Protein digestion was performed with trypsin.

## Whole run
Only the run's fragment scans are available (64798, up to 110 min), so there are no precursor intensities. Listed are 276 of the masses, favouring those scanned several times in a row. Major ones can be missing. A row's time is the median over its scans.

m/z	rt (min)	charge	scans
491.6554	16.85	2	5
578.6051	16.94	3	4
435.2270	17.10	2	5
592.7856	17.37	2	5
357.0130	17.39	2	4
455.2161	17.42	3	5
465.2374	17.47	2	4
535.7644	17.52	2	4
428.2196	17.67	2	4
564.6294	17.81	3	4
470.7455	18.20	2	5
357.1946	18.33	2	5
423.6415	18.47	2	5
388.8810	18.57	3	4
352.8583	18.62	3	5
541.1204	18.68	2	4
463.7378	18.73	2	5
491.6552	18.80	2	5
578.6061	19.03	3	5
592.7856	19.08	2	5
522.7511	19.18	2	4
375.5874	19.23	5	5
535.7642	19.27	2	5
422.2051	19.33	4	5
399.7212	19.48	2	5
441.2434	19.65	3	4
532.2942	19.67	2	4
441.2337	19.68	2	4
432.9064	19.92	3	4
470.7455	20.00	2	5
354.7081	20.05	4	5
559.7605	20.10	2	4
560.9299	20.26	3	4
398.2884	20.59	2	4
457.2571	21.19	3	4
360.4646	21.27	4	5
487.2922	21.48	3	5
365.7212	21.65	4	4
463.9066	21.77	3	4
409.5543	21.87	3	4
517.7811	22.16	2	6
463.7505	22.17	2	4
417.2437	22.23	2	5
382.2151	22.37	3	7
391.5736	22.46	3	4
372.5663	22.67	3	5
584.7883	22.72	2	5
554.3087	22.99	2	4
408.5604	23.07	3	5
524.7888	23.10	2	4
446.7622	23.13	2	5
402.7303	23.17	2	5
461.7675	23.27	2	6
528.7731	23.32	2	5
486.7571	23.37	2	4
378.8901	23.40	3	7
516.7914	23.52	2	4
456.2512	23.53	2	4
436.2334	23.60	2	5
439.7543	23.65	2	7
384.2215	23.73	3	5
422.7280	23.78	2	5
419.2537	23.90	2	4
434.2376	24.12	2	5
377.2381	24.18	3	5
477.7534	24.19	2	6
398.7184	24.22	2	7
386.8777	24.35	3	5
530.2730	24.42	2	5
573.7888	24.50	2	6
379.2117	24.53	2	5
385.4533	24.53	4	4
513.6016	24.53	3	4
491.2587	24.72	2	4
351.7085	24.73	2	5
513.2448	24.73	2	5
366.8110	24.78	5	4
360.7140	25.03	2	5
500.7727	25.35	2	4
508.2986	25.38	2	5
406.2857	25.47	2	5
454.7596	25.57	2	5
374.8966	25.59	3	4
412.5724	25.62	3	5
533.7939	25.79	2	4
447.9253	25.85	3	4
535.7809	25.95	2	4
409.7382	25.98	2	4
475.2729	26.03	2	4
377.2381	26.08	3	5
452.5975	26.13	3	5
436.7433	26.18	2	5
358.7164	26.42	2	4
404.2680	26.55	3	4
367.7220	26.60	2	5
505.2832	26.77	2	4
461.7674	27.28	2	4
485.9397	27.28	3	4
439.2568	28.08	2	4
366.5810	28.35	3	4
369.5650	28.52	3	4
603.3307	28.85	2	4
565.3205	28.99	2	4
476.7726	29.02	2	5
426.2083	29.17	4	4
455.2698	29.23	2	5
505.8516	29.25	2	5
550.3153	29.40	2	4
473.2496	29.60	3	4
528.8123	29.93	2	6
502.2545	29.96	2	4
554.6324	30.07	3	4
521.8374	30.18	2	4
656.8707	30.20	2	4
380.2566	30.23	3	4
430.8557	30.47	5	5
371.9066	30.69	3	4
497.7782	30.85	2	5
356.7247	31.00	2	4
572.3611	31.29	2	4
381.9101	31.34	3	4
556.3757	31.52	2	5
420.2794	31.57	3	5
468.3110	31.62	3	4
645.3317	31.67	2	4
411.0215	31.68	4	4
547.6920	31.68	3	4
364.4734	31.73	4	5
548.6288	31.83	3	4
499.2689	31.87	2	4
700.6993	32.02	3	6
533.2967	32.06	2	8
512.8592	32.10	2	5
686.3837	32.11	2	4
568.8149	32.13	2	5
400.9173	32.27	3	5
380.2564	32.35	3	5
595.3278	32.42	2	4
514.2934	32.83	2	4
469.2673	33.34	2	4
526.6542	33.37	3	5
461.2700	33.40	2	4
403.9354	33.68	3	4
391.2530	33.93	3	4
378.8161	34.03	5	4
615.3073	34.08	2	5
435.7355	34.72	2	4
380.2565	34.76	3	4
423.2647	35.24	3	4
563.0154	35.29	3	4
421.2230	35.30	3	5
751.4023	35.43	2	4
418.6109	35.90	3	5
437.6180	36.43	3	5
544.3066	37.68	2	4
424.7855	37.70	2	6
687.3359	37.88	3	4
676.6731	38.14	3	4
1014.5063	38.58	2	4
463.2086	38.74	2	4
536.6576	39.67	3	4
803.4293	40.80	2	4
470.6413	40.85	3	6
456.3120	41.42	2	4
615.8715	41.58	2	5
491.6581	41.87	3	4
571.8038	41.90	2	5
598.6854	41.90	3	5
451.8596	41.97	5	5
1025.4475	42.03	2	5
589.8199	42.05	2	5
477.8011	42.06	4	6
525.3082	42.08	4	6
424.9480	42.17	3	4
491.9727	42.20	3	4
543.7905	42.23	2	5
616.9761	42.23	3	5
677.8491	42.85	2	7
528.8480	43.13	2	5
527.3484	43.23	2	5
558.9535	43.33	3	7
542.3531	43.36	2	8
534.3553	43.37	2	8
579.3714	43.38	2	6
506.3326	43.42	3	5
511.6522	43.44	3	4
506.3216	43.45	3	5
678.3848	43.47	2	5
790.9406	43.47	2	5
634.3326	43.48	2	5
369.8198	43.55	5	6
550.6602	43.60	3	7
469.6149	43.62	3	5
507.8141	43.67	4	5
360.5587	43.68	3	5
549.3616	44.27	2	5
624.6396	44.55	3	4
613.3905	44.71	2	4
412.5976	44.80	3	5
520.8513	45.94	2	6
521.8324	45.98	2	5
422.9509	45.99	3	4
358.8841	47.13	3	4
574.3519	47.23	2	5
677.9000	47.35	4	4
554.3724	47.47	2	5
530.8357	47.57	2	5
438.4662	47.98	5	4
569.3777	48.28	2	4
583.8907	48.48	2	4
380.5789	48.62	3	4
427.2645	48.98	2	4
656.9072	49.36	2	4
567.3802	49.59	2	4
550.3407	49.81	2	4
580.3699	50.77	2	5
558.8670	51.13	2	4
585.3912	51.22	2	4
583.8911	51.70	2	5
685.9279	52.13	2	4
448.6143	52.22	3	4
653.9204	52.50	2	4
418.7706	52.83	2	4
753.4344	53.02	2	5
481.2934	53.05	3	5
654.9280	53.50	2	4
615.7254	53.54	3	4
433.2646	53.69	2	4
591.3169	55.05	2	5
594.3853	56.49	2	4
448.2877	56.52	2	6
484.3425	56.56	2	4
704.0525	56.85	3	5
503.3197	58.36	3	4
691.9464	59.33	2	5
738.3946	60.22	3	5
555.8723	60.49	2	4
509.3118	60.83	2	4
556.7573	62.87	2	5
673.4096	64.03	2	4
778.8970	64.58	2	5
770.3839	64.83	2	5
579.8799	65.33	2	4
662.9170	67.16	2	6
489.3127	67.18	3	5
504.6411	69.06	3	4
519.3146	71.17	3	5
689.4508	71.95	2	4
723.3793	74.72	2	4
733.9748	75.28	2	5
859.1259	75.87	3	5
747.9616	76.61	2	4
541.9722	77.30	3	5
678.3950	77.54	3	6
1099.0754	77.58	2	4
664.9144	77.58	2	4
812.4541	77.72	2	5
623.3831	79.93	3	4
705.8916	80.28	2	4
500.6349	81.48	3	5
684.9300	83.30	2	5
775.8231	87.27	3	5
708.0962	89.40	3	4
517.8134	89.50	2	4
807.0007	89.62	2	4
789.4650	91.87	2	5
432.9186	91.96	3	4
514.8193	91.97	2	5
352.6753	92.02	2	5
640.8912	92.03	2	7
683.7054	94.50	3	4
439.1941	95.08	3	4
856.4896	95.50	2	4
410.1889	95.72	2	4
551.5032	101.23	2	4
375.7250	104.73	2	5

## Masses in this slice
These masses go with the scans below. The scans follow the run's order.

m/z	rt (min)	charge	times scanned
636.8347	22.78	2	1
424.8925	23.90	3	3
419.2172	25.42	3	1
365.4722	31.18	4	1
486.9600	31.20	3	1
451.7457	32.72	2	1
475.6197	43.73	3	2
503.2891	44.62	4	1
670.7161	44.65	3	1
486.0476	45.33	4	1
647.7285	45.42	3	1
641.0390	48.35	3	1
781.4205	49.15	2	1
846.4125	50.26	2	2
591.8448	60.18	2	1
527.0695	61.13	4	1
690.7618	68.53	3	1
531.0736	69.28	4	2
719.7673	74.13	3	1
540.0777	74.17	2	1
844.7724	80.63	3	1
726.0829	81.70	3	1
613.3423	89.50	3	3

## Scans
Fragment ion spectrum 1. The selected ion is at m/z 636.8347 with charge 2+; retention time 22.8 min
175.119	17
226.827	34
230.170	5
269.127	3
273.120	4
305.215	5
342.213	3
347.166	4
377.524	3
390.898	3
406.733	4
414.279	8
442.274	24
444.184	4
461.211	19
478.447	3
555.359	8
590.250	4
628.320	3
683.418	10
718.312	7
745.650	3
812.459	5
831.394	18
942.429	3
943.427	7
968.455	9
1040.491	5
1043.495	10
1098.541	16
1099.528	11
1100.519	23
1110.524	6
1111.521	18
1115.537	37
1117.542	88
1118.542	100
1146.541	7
Best candidate: [TMTpro]-HLQENGDR (99%)
Peak identities: y1 = 175.119, y2-NH3 = 273.120, intact tag = 305.215, y3 = 347.166, b4²⁺ = 406.733, a1 = 414.279, b1 = 442.274, y4-NH3 = 444.184, y4 = 461.211, b2 = 555.359, y5 = 590.250, precursor-NH3²⁺ = 628.320, b3 = 683.418, y6 = 718.312, b4 = 812.459, y7 = 831.394, b7 = 1098.541

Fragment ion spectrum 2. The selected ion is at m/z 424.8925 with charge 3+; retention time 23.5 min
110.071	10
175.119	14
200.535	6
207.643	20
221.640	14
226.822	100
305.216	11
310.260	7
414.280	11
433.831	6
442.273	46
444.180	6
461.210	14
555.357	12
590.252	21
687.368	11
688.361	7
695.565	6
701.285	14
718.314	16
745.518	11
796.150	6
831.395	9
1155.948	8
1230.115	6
Same neutral mass as scan 1, in a different charge state. Recurring here: that scan's b1, b2, y1, y4, y5, y6 and y7.
Best candidate: [TMTpro]-HLQENGDR (99%)
Peak identities: imm H = 110.071, y1 = 175.119, b1²⁺ = 221.640, intact tag = 305.216, a1 = 414.280, b1 = 442.273, y4-NH3 = 444.180, y4 = 461.210, b2 = 555.357, y5 = 590.252, y6-NH3 = 701.285, y6 = 718.314, y7 = 831.395

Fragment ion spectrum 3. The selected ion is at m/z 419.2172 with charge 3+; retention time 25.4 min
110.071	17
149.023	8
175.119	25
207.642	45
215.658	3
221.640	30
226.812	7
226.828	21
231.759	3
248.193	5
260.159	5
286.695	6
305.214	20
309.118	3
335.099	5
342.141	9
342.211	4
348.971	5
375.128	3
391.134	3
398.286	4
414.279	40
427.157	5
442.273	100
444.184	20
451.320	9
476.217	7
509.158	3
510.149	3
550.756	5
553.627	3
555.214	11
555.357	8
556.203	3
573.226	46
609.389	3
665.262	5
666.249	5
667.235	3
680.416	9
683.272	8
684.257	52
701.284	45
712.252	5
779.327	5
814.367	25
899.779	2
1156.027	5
Against scan 1, this peptide measures about 17.03 Da lighter. The peaks in common include that scan's b1, b2 and y1. Moved by the same mass: scan 1's y4 to 444.184, y5 to 573.226, y6 to 701.284, y7 to 814.367.
Best candidate: [TMTpro]-HLQEN[Ammonia-loss]GDR (70%) or other (30%)
Peak identities: imm H = 110.071, y1 = 175.119, b1²⁺ = 221.640, intact tag = 305.214, y6-H2O²⁺ = 342.141, b3²⁺ = 342.211, a1 = 414.279, y4-NH3 = 427.157, b1 = 442.273, y4 = 444.184, y5-H2O = 555.214, b2 = 555.357, y5-NH3 = 556.203, y5 = 573.226, y6-H2O = 683.272, y6-NH3 = 684.257, y6 = 701.284, y7 = 814.367

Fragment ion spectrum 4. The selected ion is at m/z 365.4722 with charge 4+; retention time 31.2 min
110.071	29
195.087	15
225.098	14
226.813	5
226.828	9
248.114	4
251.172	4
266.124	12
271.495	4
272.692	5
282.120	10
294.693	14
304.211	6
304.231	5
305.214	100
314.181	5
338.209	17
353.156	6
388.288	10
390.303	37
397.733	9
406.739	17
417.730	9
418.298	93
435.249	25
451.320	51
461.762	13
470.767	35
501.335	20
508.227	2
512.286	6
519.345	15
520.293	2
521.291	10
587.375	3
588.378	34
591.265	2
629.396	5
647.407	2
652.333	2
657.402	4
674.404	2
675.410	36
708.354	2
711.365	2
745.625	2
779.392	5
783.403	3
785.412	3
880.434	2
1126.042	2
Best candidate: [TMTpro]-LTAGHSHK[TMTpro] (99%)
Peak identities: imm H = 110.071, int(GH) = 195.087, int(HS) = 225.098, int(AGH) = 266.124, y4³⁺ = 271.495, int(GHS) = 282.120, y2²⁺ = 294.693, intact tag = 305.214, y6³⁺ = 314.181, y3²⁺ = 338.209, int(AGHS) = 353.156, a1 = 390.303, y4-H2O²⁺ = 397.733, y4²⁺ = 406.739, b1 = 418.298, y5²⁺ = 435.249, y1 = 451.320, y6-H2O²⁺ = 461.762, y6²⁺ = 470.767, b2-H2O = 501.335, y7-H2O²⁺ = 512.286, b2 = 519.345, y7²⁺ = 521.291, y2 = 588.378, b4-H2O = 629.396, b4 = 647.407, y3-H2O = 657.402, y3 = 675.410

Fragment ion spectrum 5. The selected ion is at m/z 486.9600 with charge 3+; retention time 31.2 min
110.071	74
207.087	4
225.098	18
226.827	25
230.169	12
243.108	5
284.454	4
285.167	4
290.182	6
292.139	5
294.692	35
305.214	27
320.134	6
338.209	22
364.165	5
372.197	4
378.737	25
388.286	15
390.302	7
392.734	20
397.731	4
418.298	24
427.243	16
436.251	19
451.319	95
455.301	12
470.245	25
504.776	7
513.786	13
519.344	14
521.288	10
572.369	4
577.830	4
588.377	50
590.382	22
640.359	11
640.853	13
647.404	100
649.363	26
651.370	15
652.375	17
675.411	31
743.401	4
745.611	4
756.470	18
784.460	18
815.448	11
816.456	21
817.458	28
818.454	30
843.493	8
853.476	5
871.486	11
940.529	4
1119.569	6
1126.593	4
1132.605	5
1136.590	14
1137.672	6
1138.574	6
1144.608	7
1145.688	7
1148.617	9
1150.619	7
The same neutral mass as scan 4, in a different charge state and at about the same time. The peaks in common include scan 4's b2, b4, y1, y2, y2²⁺, y3, y3²⁺ and y7²⁺.
Best candidate: [TMTpro]-LTAGHSHK[TMTpro] (99%)
Peak identities: imm H = 110.071, int(HS-H2O) = 207.087, int(HS) = 225.098, y2²⁺ = 294.692, intact tag = 305.214, y3²⁺ = 338.209, a1 = 390.302, b5²⁺ = 392.734, y4-H2O²⁺ = 397.731, b1 = 418.298, b6-H2O²⁺ = 427.243, b6²⁺ = 436.251, y1 = 451.319, b7²⁺ = 504.776, b2 = 519.344, y7²⁺ = 521.288, b3-H2O = 572.369, y2 = 588.377, b3 = 590.382, b4 = 647.404, y3 = 675.411, a5 = 756.470, b5 = 784.460, a6 = 843.493, b6-H2O = 853.476, b6 = 871.486, y6 = 940.529

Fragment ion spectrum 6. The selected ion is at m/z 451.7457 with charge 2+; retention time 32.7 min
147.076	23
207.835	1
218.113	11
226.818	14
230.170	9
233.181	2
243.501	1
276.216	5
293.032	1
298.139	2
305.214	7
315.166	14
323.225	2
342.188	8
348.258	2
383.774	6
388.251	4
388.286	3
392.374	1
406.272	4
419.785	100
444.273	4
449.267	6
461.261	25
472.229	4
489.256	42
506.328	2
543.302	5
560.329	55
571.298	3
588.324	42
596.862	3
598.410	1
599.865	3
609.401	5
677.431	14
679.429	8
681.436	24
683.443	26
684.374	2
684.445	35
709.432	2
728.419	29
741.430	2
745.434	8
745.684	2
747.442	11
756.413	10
Best candidate: RANFVPAQ (99%)
Peak identities: y1 = 147.076, y2 = 218.113, y3-NH3 = 298.139, y3 = 315.166, b3 = 342.188, a4 = 461.261, b4-NH3 = 472.229, b4 = 489.256, a5 = 560.329, b5-NH3 = 571.298, b5 = 588.324, a7 = 728.419, b7 = 756.413

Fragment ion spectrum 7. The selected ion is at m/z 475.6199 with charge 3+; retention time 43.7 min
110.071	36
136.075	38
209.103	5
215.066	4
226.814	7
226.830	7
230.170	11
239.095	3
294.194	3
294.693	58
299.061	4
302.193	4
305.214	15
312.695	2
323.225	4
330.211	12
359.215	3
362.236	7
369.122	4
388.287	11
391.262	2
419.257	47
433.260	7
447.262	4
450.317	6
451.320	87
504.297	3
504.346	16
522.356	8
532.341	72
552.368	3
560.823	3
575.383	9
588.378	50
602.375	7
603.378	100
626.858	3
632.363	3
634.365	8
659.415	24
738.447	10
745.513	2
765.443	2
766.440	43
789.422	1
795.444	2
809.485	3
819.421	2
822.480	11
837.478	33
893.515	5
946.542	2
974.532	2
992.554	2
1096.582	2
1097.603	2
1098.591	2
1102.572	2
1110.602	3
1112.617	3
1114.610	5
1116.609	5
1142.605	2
Best candidate: [TMTpro]-NLAYAHK[TMTpro] (99%)
Peak identities: imm H = 110.071, imm Y = 136.075, int(AH) = 209.103, y2²⁺ = 294.693, intact tag = 305.214, y3²⁺ = 330.211, a1 = 391.262, b1 = 419.257, y5²⁺ = 447.262, y1 = 451.320, a2 = 504.346, b2 = 532.341, a3 = 575.383, y2 = 588.378, b3 = 603.378, y3 = 659.415, a4 = 738.447, b4 = 766.440, a5 = 809.485, y4 = 822.480, b5 = 837.478, y5 = 893.515, a6 = 946.542, b6 = 974.532

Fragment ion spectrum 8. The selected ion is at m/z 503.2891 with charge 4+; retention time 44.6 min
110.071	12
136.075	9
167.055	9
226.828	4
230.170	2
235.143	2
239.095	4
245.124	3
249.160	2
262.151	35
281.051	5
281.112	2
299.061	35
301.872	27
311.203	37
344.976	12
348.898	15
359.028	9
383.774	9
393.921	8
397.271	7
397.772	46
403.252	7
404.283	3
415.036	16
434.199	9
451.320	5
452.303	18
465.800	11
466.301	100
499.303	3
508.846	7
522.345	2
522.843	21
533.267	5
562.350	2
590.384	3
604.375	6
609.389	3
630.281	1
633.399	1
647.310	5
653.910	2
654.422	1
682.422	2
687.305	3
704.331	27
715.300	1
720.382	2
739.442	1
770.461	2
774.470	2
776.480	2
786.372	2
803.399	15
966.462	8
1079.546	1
Best candidate: [TMTpro]-GK[TMTpro]HLYVGNVGDSR (99%)
Peak identities: imm H = 110.071, imm Y = 136.075, y2-NH3 = 245.124, y2 = 262.151, b3³⁺ = 311.203, b4³⁺ = 348.898, b2²⁺ = 397.772, b5³⁺ = 403.252, y4 = 434.199, b3²⁺ = 466.301, b4²⁺ = 522.843, y5 = 533.267, b5²⁺ = 604.375, y6-NH3 = 630.281, y6 = 647.310, b6²⁺ = 653.910, b7²⁺ = 682.422, y7-NH3 = 687.305, y7 = 704.331, b8²⁺ = 739.442, y8-NH3 = 786.372, y8 = 803.399, y9 = 966.462, y10 = 1079.546

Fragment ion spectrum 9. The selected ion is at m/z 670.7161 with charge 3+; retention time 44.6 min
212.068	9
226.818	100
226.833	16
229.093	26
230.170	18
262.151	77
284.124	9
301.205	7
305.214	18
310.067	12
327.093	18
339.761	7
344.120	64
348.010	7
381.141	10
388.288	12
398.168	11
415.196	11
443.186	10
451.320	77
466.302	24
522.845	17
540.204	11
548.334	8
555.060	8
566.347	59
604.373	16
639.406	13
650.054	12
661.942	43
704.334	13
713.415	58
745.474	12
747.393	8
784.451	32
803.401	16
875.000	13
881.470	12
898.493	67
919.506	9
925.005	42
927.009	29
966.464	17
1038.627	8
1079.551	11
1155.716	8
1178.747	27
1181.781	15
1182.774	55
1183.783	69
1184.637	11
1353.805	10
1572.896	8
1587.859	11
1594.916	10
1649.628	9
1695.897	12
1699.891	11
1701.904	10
Same neutral mass as scan 8, in a different charge state and at about the same time. Shared peaks include scan 8's b3²⁺, b4²⁺, b5²⁺, y2, y7, y8, y9 and y10.
Best candidate: [TMTpro]-GK[TMTpro]HLYVGNVGDSR (90%)
Peak identities: y2 = 262.151, intact tag = 305.214, b3²⁺ = 466.302, b4²⁺ = 522.845, b5²⁺ = 604.373, y7 = 704.334, y8 = 803.401, b11²⁺ = 875.000, y9 = 966.464, y10 = 1079.551

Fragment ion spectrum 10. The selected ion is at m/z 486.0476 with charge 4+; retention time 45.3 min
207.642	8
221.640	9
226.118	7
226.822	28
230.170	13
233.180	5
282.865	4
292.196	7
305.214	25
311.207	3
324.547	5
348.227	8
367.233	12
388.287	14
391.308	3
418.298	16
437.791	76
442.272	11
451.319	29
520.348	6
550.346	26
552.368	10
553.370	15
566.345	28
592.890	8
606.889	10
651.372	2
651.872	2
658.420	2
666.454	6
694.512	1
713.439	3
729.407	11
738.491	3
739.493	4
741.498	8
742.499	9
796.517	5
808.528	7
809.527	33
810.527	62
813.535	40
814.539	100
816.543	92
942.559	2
Best candidate: [TMTpro]-HK[TMTpro]PAGLYDK[TMTpro] (99%)
Peak identities: b1²⁺ = 221.640, int(PAG) = 226.118, b2³⁺ = 292.196, intact tag = 305.214, b3³⁺ = 324.547, b4³⁺ = 348.227, b5³⁺ = 367.233, b2²⁺ = 437.791, b1 = 442.272, y1 = 451.319, b5²⁺ = 550.346, y2 = 566.345, b6²⁺ = 606.889, int(K[TMTpro]PAG) = 658.420, y3 = 729.407

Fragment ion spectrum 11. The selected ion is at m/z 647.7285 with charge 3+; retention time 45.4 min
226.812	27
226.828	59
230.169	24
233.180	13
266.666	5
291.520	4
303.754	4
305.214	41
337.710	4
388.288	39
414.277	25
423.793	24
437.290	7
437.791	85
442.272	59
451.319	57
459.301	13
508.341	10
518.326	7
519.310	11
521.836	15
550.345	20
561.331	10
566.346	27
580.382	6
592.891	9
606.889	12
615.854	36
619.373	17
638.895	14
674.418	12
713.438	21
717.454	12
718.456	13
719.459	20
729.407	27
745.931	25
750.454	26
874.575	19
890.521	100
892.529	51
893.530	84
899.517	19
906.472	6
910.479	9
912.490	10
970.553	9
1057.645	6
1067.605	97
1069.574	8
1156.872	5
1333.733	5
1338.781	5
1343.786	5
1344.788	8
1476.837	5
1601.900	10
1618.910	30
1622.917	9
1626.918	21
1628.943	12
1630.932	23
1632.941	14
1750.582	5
Same neutral mass as scan 10, at another charge and at about the same time. The peaks in common include that scan's b1, b2²⁺, b5²⁺, b6²⁺, y1, y2 and y3.
Best candidate: [TMTpro]-HK[TMTpro]PAGLYDK[TMTpro] (99%)
Peak identities: intact tag = 305.214, a1 = 414.277, b2²⁺ = 437.791, b1 = 442.272, y1 = 451.319, b4²⁺ = 521.836, b5²⁺ = 550.345, y2 = 566.346, b6²⁺ = 606.889, y3 = 729.407, b8²⁺ = 745.931, y8²⁺ = 750.454, b2 = 874.575, y5 = 899.517, y6 = 970.553, y7 = 1067.605

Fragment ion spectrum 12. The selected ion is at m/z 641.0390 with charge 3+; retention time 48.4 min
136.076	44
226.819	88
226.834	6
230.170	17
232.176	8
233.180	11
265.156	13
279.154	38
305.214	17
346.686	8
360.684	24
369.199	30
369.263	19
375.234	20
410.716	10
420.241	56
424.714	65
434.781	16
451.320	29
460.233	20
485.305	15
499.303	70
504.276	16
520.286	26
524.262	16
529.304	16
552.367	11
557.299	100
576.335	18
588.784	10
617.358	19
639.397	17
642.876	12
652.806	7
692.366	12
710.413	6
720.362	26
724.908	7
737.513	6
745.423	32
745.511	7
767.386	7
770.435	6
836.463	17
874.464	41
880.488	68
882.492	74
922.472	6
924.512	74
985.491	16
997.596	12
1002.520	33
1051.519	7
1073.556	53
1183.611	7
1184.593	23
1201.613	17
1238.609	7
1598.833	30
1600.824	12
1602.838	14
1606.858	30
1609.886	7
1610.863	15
Best candidate: [TMTpro]-K[TMTpro]MEPGMSTK[TMTpro] (99%)
Peak identities: intact tag = 305.214, b1²⁺ = 369.263, b2²⁺ = 434.781, y1 = 451.320, b3²⁺ = 499.303, y2 = 552.367, b5²⁺ = 576.335, y3 = 639.397, b1 = 737.513, y4 = 770.435, y6 = 924.512, b3 = 997.596, y8 = 1184.593

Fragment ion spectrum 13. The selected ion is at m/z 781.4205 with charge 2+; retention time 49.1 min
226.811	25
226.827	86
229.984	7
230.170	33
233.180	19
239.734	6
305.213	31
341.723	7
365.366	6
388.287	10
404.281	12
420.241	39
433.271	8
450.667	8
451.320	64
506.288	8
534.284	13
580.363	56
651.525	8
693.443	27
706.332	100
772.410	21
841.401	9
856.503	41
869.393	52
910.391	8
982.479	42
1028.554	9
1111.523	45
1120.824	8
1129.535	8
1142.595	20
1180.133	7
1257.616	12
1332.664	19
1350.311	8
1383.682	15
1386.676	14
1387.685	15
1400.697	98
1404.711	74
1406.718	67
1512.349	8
Best candidate: [TMTpro]-DNGDYIEK[TMTpro] (99%)
Peak identities: intact tag = 305.213, b1 = 420.241, y1 = 451.320, a2 = 506.288, b2 = 534.284, y2 = 580.363, y3 = 693.443, b4 = 706.332, precursor-H2O²⁺ = 772.410, a5 = 841.401, y4 = 856.503, b5 = 869.393, b6 = 982.479, y6 = 1028.554, b7 = 1111.523, y7 = 1142.595

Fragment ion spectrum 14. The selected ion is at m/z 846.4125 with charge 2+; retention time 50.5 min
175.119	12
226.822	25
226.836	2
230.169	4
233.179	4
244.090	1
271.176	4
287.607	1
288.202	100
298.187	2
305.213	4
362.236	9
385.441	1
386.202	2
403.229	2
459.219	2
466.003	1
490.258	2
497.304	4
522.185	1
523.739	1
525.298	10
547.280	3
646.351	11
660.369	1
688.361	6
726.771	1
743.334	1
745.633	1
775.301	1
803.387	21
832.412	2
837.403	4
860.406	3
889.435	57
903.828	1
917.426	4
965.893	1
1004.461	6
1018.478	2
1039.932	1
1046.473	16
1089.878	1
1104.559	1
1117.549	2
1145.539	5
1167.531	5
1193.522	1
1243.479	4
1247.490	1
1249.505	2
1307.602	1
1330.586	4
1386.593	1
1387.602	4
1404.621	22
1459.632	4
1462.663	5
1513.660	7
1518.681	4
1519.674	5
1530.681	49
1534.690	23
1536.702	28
Best candidate: [TMTpro]-GYYN[Deamidated]GGEVGSDIR (99%)
Peak identities: y1 = 175.119, int(GGE) = 244.090, y2-NH3 = 271.176, y2 = 288.202, intact tag = 305.213, b1 = 362.236, y3-NH3 = 386.202, y3 = 403.229, y4 = 490.258, a2 = 497.304, b2 = 525.298, y5 = 547.280, y6 = 646.351, a3 = 660.369, b3 = 688.361, b4 = 803.387, y8 = 832.412, precursor-H2O²⁺ = 837.403, b5 = 860.406, y9 = 889.435, b6 = 917.426, y10 = 1004.461, a7 = 1018.478, b7 = 1046.473, a8 = 1117.549, b8 = 1145.539, y11 = 1167.531, y12 = 1330.586, b11-NH3 = 1387.602, b11 = 1404.621

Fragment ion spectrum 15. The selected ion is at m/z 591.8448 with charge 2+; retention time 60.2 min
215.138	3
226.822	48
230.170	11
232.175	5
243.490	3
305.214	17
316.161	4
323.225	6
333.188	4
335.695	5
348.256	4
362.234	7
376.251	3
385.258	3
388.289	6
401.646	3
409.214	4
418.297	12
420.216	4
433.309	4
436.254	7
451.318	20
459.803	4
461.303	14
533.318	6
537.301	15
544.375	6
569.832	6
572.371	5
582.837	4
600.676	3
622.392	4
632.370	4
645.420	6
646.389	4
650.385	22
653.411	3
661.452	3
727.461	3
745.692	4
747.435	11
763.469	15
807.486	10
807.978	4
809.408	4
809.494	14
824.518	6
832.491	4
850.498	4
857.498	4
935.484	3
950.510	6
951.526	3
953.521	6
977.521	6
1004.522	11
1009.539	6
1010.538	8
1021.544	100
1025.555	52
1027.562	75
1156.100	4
Best candidate: [TMTpro]-MTILSTGR (98%)
Peak identities: intact tag = 305.214, y3-NH3 = 316.161, y3 = 333.188, y4 = 420.216, b1 = 436.254, b2 = 537.301, precursor-H2O²⁺ = 582.837, a3 = 622.392, b3-H2O = 632.370, y6 = 646.389, b3 = 650.385, y7 = 747.435, b4 = 763.469, b5-H2O = 832.491, b5 = 850.498

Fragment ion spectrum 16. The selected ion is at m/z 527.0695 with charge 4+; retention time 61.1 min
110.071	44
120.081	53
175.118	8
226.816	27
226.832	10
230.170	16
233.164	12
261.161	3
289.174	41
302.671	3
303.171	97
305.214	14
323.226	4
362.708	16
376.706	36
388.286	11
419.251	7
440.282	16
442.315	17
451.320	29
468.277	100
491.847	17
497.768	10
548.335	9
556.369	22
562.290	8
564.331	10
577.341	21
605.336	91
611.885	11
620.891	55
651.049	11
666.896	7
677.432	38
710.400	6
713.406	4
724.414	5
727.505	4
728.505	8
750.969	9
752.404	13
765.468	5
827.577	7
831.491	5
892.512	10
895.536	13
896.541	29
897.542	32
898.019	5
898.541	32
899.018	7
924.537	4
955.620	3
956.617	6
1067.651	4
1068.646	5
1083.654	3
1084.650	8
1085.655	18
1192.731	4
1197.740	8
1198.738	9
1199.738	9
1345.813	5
Best candidate: [TMTpro]-YHFIEEVK[TMTpro]K[TMTpro] (99%)
Peak identities: imm H = 110.071, imm F = 120.081, int(FI-CO) = 233.164, int(FI) = 261.161, b2²⁺ = 303.171, intact tag = 305.214, b3²⁺ = 376.706, a1 = 440.282, y2²⁺ = 442.315, y1 = 451.320, b1 = 468.277, y3²⁺ = 491.847, b5²⁺ = 497.768, y4²⁺ = 556.369, b6²⁺ = 562.290, a2 = 577.341, b2 = 605.336, y5-H2O²⁺ = 611.885, y5²⁺ = 620.891, y6²⁺ = 677.432, a3 = 724.414, y7²⁺ = 750.969, b3 = 752.404

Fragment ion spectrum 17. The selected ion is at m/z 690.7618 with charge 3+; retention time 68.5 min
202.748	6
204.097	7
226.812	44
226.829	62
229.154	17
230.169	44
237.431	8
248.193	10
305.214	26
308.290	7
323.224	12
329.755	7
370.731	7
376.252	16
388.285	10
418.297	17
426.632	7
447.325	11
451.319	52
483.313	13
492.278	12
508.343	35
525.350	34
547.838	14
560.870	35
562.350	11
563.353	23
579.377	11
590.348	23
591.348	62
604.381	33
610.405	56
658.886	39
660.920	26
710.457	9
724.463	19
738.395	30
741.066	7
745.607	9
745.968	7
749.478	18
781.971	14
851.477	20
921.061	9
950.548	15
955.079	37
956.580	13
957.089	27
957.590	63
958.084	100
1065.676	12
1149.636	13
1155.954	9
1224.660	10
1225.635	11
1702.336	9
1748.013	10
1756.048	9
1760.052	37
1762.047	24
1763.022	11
Best candidate: [TMTpro]-AK[TMTpro]LQAVLDN[Deamidated]GK[TMTpro] (99%)
Peak identities: intact tag = 305.214, b1 = 376.252, y1 = 451.319, y2 = 508.343, b4²⁺ = 525.350, b5²⁺ = 560.870, b6²⁺ = 610.405, b8²⁺ = 724.463, y4 = 738.395, b9²⁺ = 781.971, y5 = 851.477, y6 = 950.548, y8 = 1149.636

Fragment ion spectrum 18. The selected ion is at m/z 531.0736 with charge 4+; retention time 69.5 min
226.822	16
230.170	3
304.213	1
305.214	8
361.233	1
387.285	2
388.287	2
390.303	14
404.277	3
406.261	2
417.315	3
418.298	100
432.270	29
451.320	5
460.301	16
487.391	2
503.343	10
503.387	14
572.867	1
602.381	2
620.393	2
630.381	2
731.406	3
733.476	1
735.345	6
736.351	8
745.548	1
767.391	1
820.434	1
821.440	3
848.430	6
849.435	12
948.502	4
Best candidate: [TMTpro]-TITLEDFNK[TMTpro]K[TMTpro] (90%)
Peak identities: intact tag = 305.214, b1 = 406.261, y1 = 451.320, y4²⁺ = 572.867, b3-H2O = 602.381, b3 = 620.393, y5²⁺ = 630.381, b4 = 733.476

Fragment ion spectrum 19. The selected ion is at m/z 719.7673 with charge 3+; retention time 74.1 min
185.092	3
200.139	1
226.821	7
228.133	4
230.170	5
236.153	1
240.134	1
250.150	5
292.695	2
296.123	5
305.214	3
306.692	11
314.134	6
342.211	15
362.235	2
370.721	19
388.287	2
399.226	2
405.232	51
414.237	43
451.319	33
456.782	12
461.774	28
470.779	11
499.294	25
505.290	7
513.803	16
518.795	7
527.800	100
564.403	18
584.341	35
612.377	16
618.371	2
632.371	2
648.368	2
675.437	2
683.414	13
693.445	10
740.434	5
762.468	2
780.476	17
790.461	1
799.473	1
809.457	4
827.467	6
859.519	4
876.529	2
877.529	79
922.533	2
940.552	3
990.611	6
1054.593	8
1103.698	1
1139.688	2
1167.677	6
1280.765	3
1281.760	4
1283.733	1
Best candidate: [TMTpro]-GHIAGSINLLPSEIK[TMTpro] (99%)
Peak identities: int(PS) = 185.092, int(IN-CO) = 200.139, int(IN) = 228.133, b2²⁺ = 250.150, int(PSE-H2O) = 296.123, intact tag = 305.214, b3²⁺ = 306.692, int(PSE) = 314.134, b4²⁺ = 342.211, b1 = 362.235, b5²⁺ = 370.721, b6-H2O²⁺ = 405.232, b6²⁺ = 414.237, y1 = 451.319, b7-H2O²⁺ = 461.774, b7²⁺ = 470.779, b2 = 499.294, b8-H2O²⁺ = 518.795, b8²⁺ = 527.800, y2 = 564.403, b9²⁺ = 584.341, b3 = 612.377, b10-NH3²⁺ = 632.371, y3-H2O = 675.437, b4 = 683.414, y3 = 693.445, b5 = 740.434, y4-H2O = 762.468, y4 = 780.476, a6 = 799.473, b6-H2O = 809.457, b6 = 827.467, y5-H2O = 859.519, y5 = 877.529, b7-H2O = 922.533, b7 = 940.552, y6 = 990.611, b8 = 1054.593, y7 = 1103.698, a9 = 1139.688, b9 = 1167.677, b10 = 1280.765, b10 13C = 1281.760

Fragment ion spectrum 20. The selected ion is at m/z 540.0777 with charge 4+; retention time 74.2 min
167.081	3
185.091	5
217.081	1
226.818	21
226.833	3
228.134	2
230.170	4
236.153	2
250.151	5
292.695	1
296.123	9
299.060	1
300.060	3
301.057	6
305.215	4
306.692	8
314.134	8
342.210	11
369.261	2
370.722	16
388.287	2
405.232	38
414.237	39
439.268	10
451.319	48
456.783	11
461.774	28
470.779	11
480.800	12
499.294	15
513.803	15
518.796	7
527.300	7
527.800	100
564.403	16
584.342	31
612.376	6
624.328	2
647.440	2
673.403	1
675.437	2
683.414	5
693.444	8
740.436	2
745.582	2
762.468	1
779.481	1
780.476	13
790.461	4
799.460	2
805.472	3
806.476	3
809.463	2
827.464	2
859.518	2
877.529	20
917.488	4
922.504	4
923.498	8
Same neutral mass as scan 19, at another charge and at about the same time. Recurring here: that scan's b7²⁺, b8²⁺, b9²⁺, y1, y2, y3, y4 and y5.
Best candidate: [TMTpro]-GHIAGSINLLPSEIK[TMTpro] (99%)
Peak identities: int(PS-H2O) = 167.081, int(PS) = 185.091, int(SE) = 217.081, int(IN) = 228.134, b2²⁺ = 250.151, int(PSE-H2O) = 296.123, intact tag = 305.215, b3²⁺ = 306.692, int(PSE) = 314.134, b4²⁺ = 342.210, b5²⁺ = 370.722, b6-H2O²⁺ = 405.232, b6²⁺ = 414.237, y5²⁺ = 439.268, y1 = 451.319, b7-H2O²⁺ = 461.774, b7²⁺ = 470.779, b2 = 499.294, b8-H2O²⁺ = 518.796, b8²⁺ = 527.800, y2 = 564.403, b9²⁺ = 584.342, b3 = 612.376, y3-H2O = 675.437, b4 = 683.414, y3 = 693.444, b5 = 740.436, y4-H2O = 762.468, y4 = 780.476, b6-H2O = 809.463, b6 = 827.464, y5-H2O = 859.518, y5 = 877.529

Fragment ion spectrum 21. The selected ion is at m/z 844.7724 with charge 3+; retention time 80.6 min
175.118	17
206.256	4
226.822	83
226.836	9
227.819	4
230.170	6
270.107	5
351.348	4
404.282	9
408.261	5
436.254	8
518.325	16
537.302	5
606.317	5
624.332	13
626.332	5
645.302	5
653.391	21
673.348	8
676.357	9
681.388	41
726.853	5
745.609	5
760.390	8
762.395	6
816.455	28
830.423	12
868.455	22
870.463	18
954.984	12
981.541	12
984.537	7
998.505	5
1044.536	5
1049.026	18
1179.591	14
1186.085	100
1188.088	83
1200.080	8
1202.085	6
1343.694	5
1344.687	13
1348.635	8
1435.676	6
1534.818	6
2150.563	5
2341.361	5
Best candidate: none found

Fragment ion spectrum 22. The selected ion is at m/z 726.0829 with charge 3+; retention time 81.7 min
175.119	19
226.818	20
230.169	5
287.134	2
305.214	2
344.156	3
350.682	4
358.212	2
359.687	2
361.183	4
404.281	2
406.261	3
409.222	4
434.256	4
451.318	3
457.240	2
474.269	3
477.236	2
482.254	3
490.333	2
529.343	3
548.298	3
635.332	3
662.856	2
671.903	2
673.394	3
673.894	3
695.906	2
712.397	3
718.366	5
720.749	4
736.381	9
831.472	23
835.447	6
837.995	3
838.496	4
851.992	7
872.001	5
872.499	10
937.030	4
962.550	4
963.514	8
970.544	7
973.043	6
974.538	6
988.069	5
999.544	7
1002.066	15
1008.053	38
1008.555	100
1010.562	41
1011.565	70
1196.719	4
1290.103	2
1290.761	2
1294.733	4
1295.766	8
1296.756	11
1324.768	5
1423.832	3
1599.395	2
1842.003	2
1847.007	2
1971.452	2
Best candidate: [TMTpro]-ENSTVQLIRPFIIGER (99%)
Peak identities: y1 = 175.119, y2-NH3 = 287.134, intact tag = 305.214, y3-NH3 = 344.156, int(PFI) = 358.212, y3 = 361.183, a1 = 406.261, b1 = 434.256, y4-NH3 = 457.240, y4 = 474.269, b2 = 548.298, b3 = 635.332, b9²⁺ = 673.394, b9²⁺ 13C = 673.894, b4-H2O = 718.366, b4 = 736.381, y7 = 831.472, b5 = 835.447, b12²⁺ = 851.992, y15²⁺ = 872.001, y15²⁺ 13C = 872.499, b6 = 963.514, y8-NH3 = 970.544, y10-NH3 = 1196.719, y11-NH3 = 1324.768, y12-NH3 = 1423.832

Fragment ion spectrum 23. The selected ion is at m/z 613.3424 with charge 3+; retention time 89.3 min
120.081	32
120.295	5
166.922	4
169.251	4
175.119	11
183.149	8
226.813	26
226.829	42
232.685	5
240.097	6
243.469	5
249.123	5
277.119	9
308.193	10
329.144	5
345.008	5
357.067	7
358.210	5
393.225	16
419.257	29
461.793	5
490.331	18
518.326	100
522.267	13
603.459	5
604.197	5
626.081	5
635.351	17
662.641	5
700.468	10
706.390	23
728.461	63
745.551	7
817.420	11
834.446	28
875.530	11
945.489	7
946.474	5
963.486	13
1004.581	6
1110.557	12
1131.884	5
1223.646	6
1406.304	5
Best candidate: [TMTpro]-NVPLFEQALEFAR (99%)
Peak identities: imm F = 120.081, y1 = 175.119, int(FE-CO) = 249.123, int(FE) = 277.119, int(EQA) = 329.144, int(PLF) = 358.210, y3 = 393.225, b1 = 419.257, a2 = 490.331, b2 = 518.326, y4 = 522.267, y5 = 635.351, a4 = 700.468, y6 = 706.390, b4 = 728.461, y7-NH3 = 817.420, y7 = 834.446, b5 = 875.530, y8 = 963.486, b6 = 1004.581, y9 = 1110.557, y10 = 1223.646

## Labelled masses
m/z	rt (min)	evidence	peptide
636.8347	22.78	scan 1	[TMTpro]-HLQENGDR
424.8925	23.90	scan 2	[TMTpro]-HLQENGDR
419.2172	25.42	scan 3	[TMTpro]-HLQEN[Ammonia-loss]GDR (uncertain)
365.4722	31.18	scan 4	[TMTpro]-LTAGHSHK[TMTpro]
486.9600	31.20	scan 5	[TMTpro]-LTAGHSHK[TMTpro]
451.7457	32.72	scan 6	RANFVPAQ
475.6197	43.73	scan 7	[TMTpro]-NLAYAHK[TMTpro]
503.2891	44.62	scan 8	[TMTpro]-GK[TMTpro]HLYVGNVGDSR
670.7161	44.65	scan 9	[TMTpro]-GK[TMTpro]HLYVGNVGDSR
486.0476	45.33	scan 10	[TMTpro]-HK[TMTpro]PAGLYDK[TMTpro]
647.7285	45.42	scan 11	[TMTpro]-HK[TMTpro]PAGLYDK[TMTpro]
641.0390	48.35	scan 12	[TMTpro]-K[TMTpro]MEPGMSTK[TMTpro]
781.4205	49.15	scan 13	[TMTpro]-DNGDYIEK[TMTpro]
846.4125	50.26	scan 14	[TMTpro]-GYYN[Deamidated]GGEVGSDIR
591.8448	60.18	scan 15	[TMTpro]-MTILSTGR
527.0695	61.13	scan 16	[TMTpro]-YHFIEEVK[TMTpro]K[TMTpro]
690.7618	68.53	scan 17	[TMTpro]-AK[TMTpro]LQAVLDN[Deamidated]GK[TMTpro]
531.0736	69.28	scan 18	[TMTpro]-TITLEDFNK[TMTpro]K[TMTpro]
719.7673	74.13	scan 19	[TMTpro]-GHIAGSINLLPSEIK[TMTpro]
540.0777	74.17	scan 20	[TMTpro]-GHIAGSINLLPSEIK[TMTpro]
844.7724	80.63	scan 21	unassigned
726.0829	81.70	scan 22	[TMTpro]-ENSTVQLIRPFIIGER
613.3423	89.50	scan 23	[TMTpro]-NVPLFEQALEFAR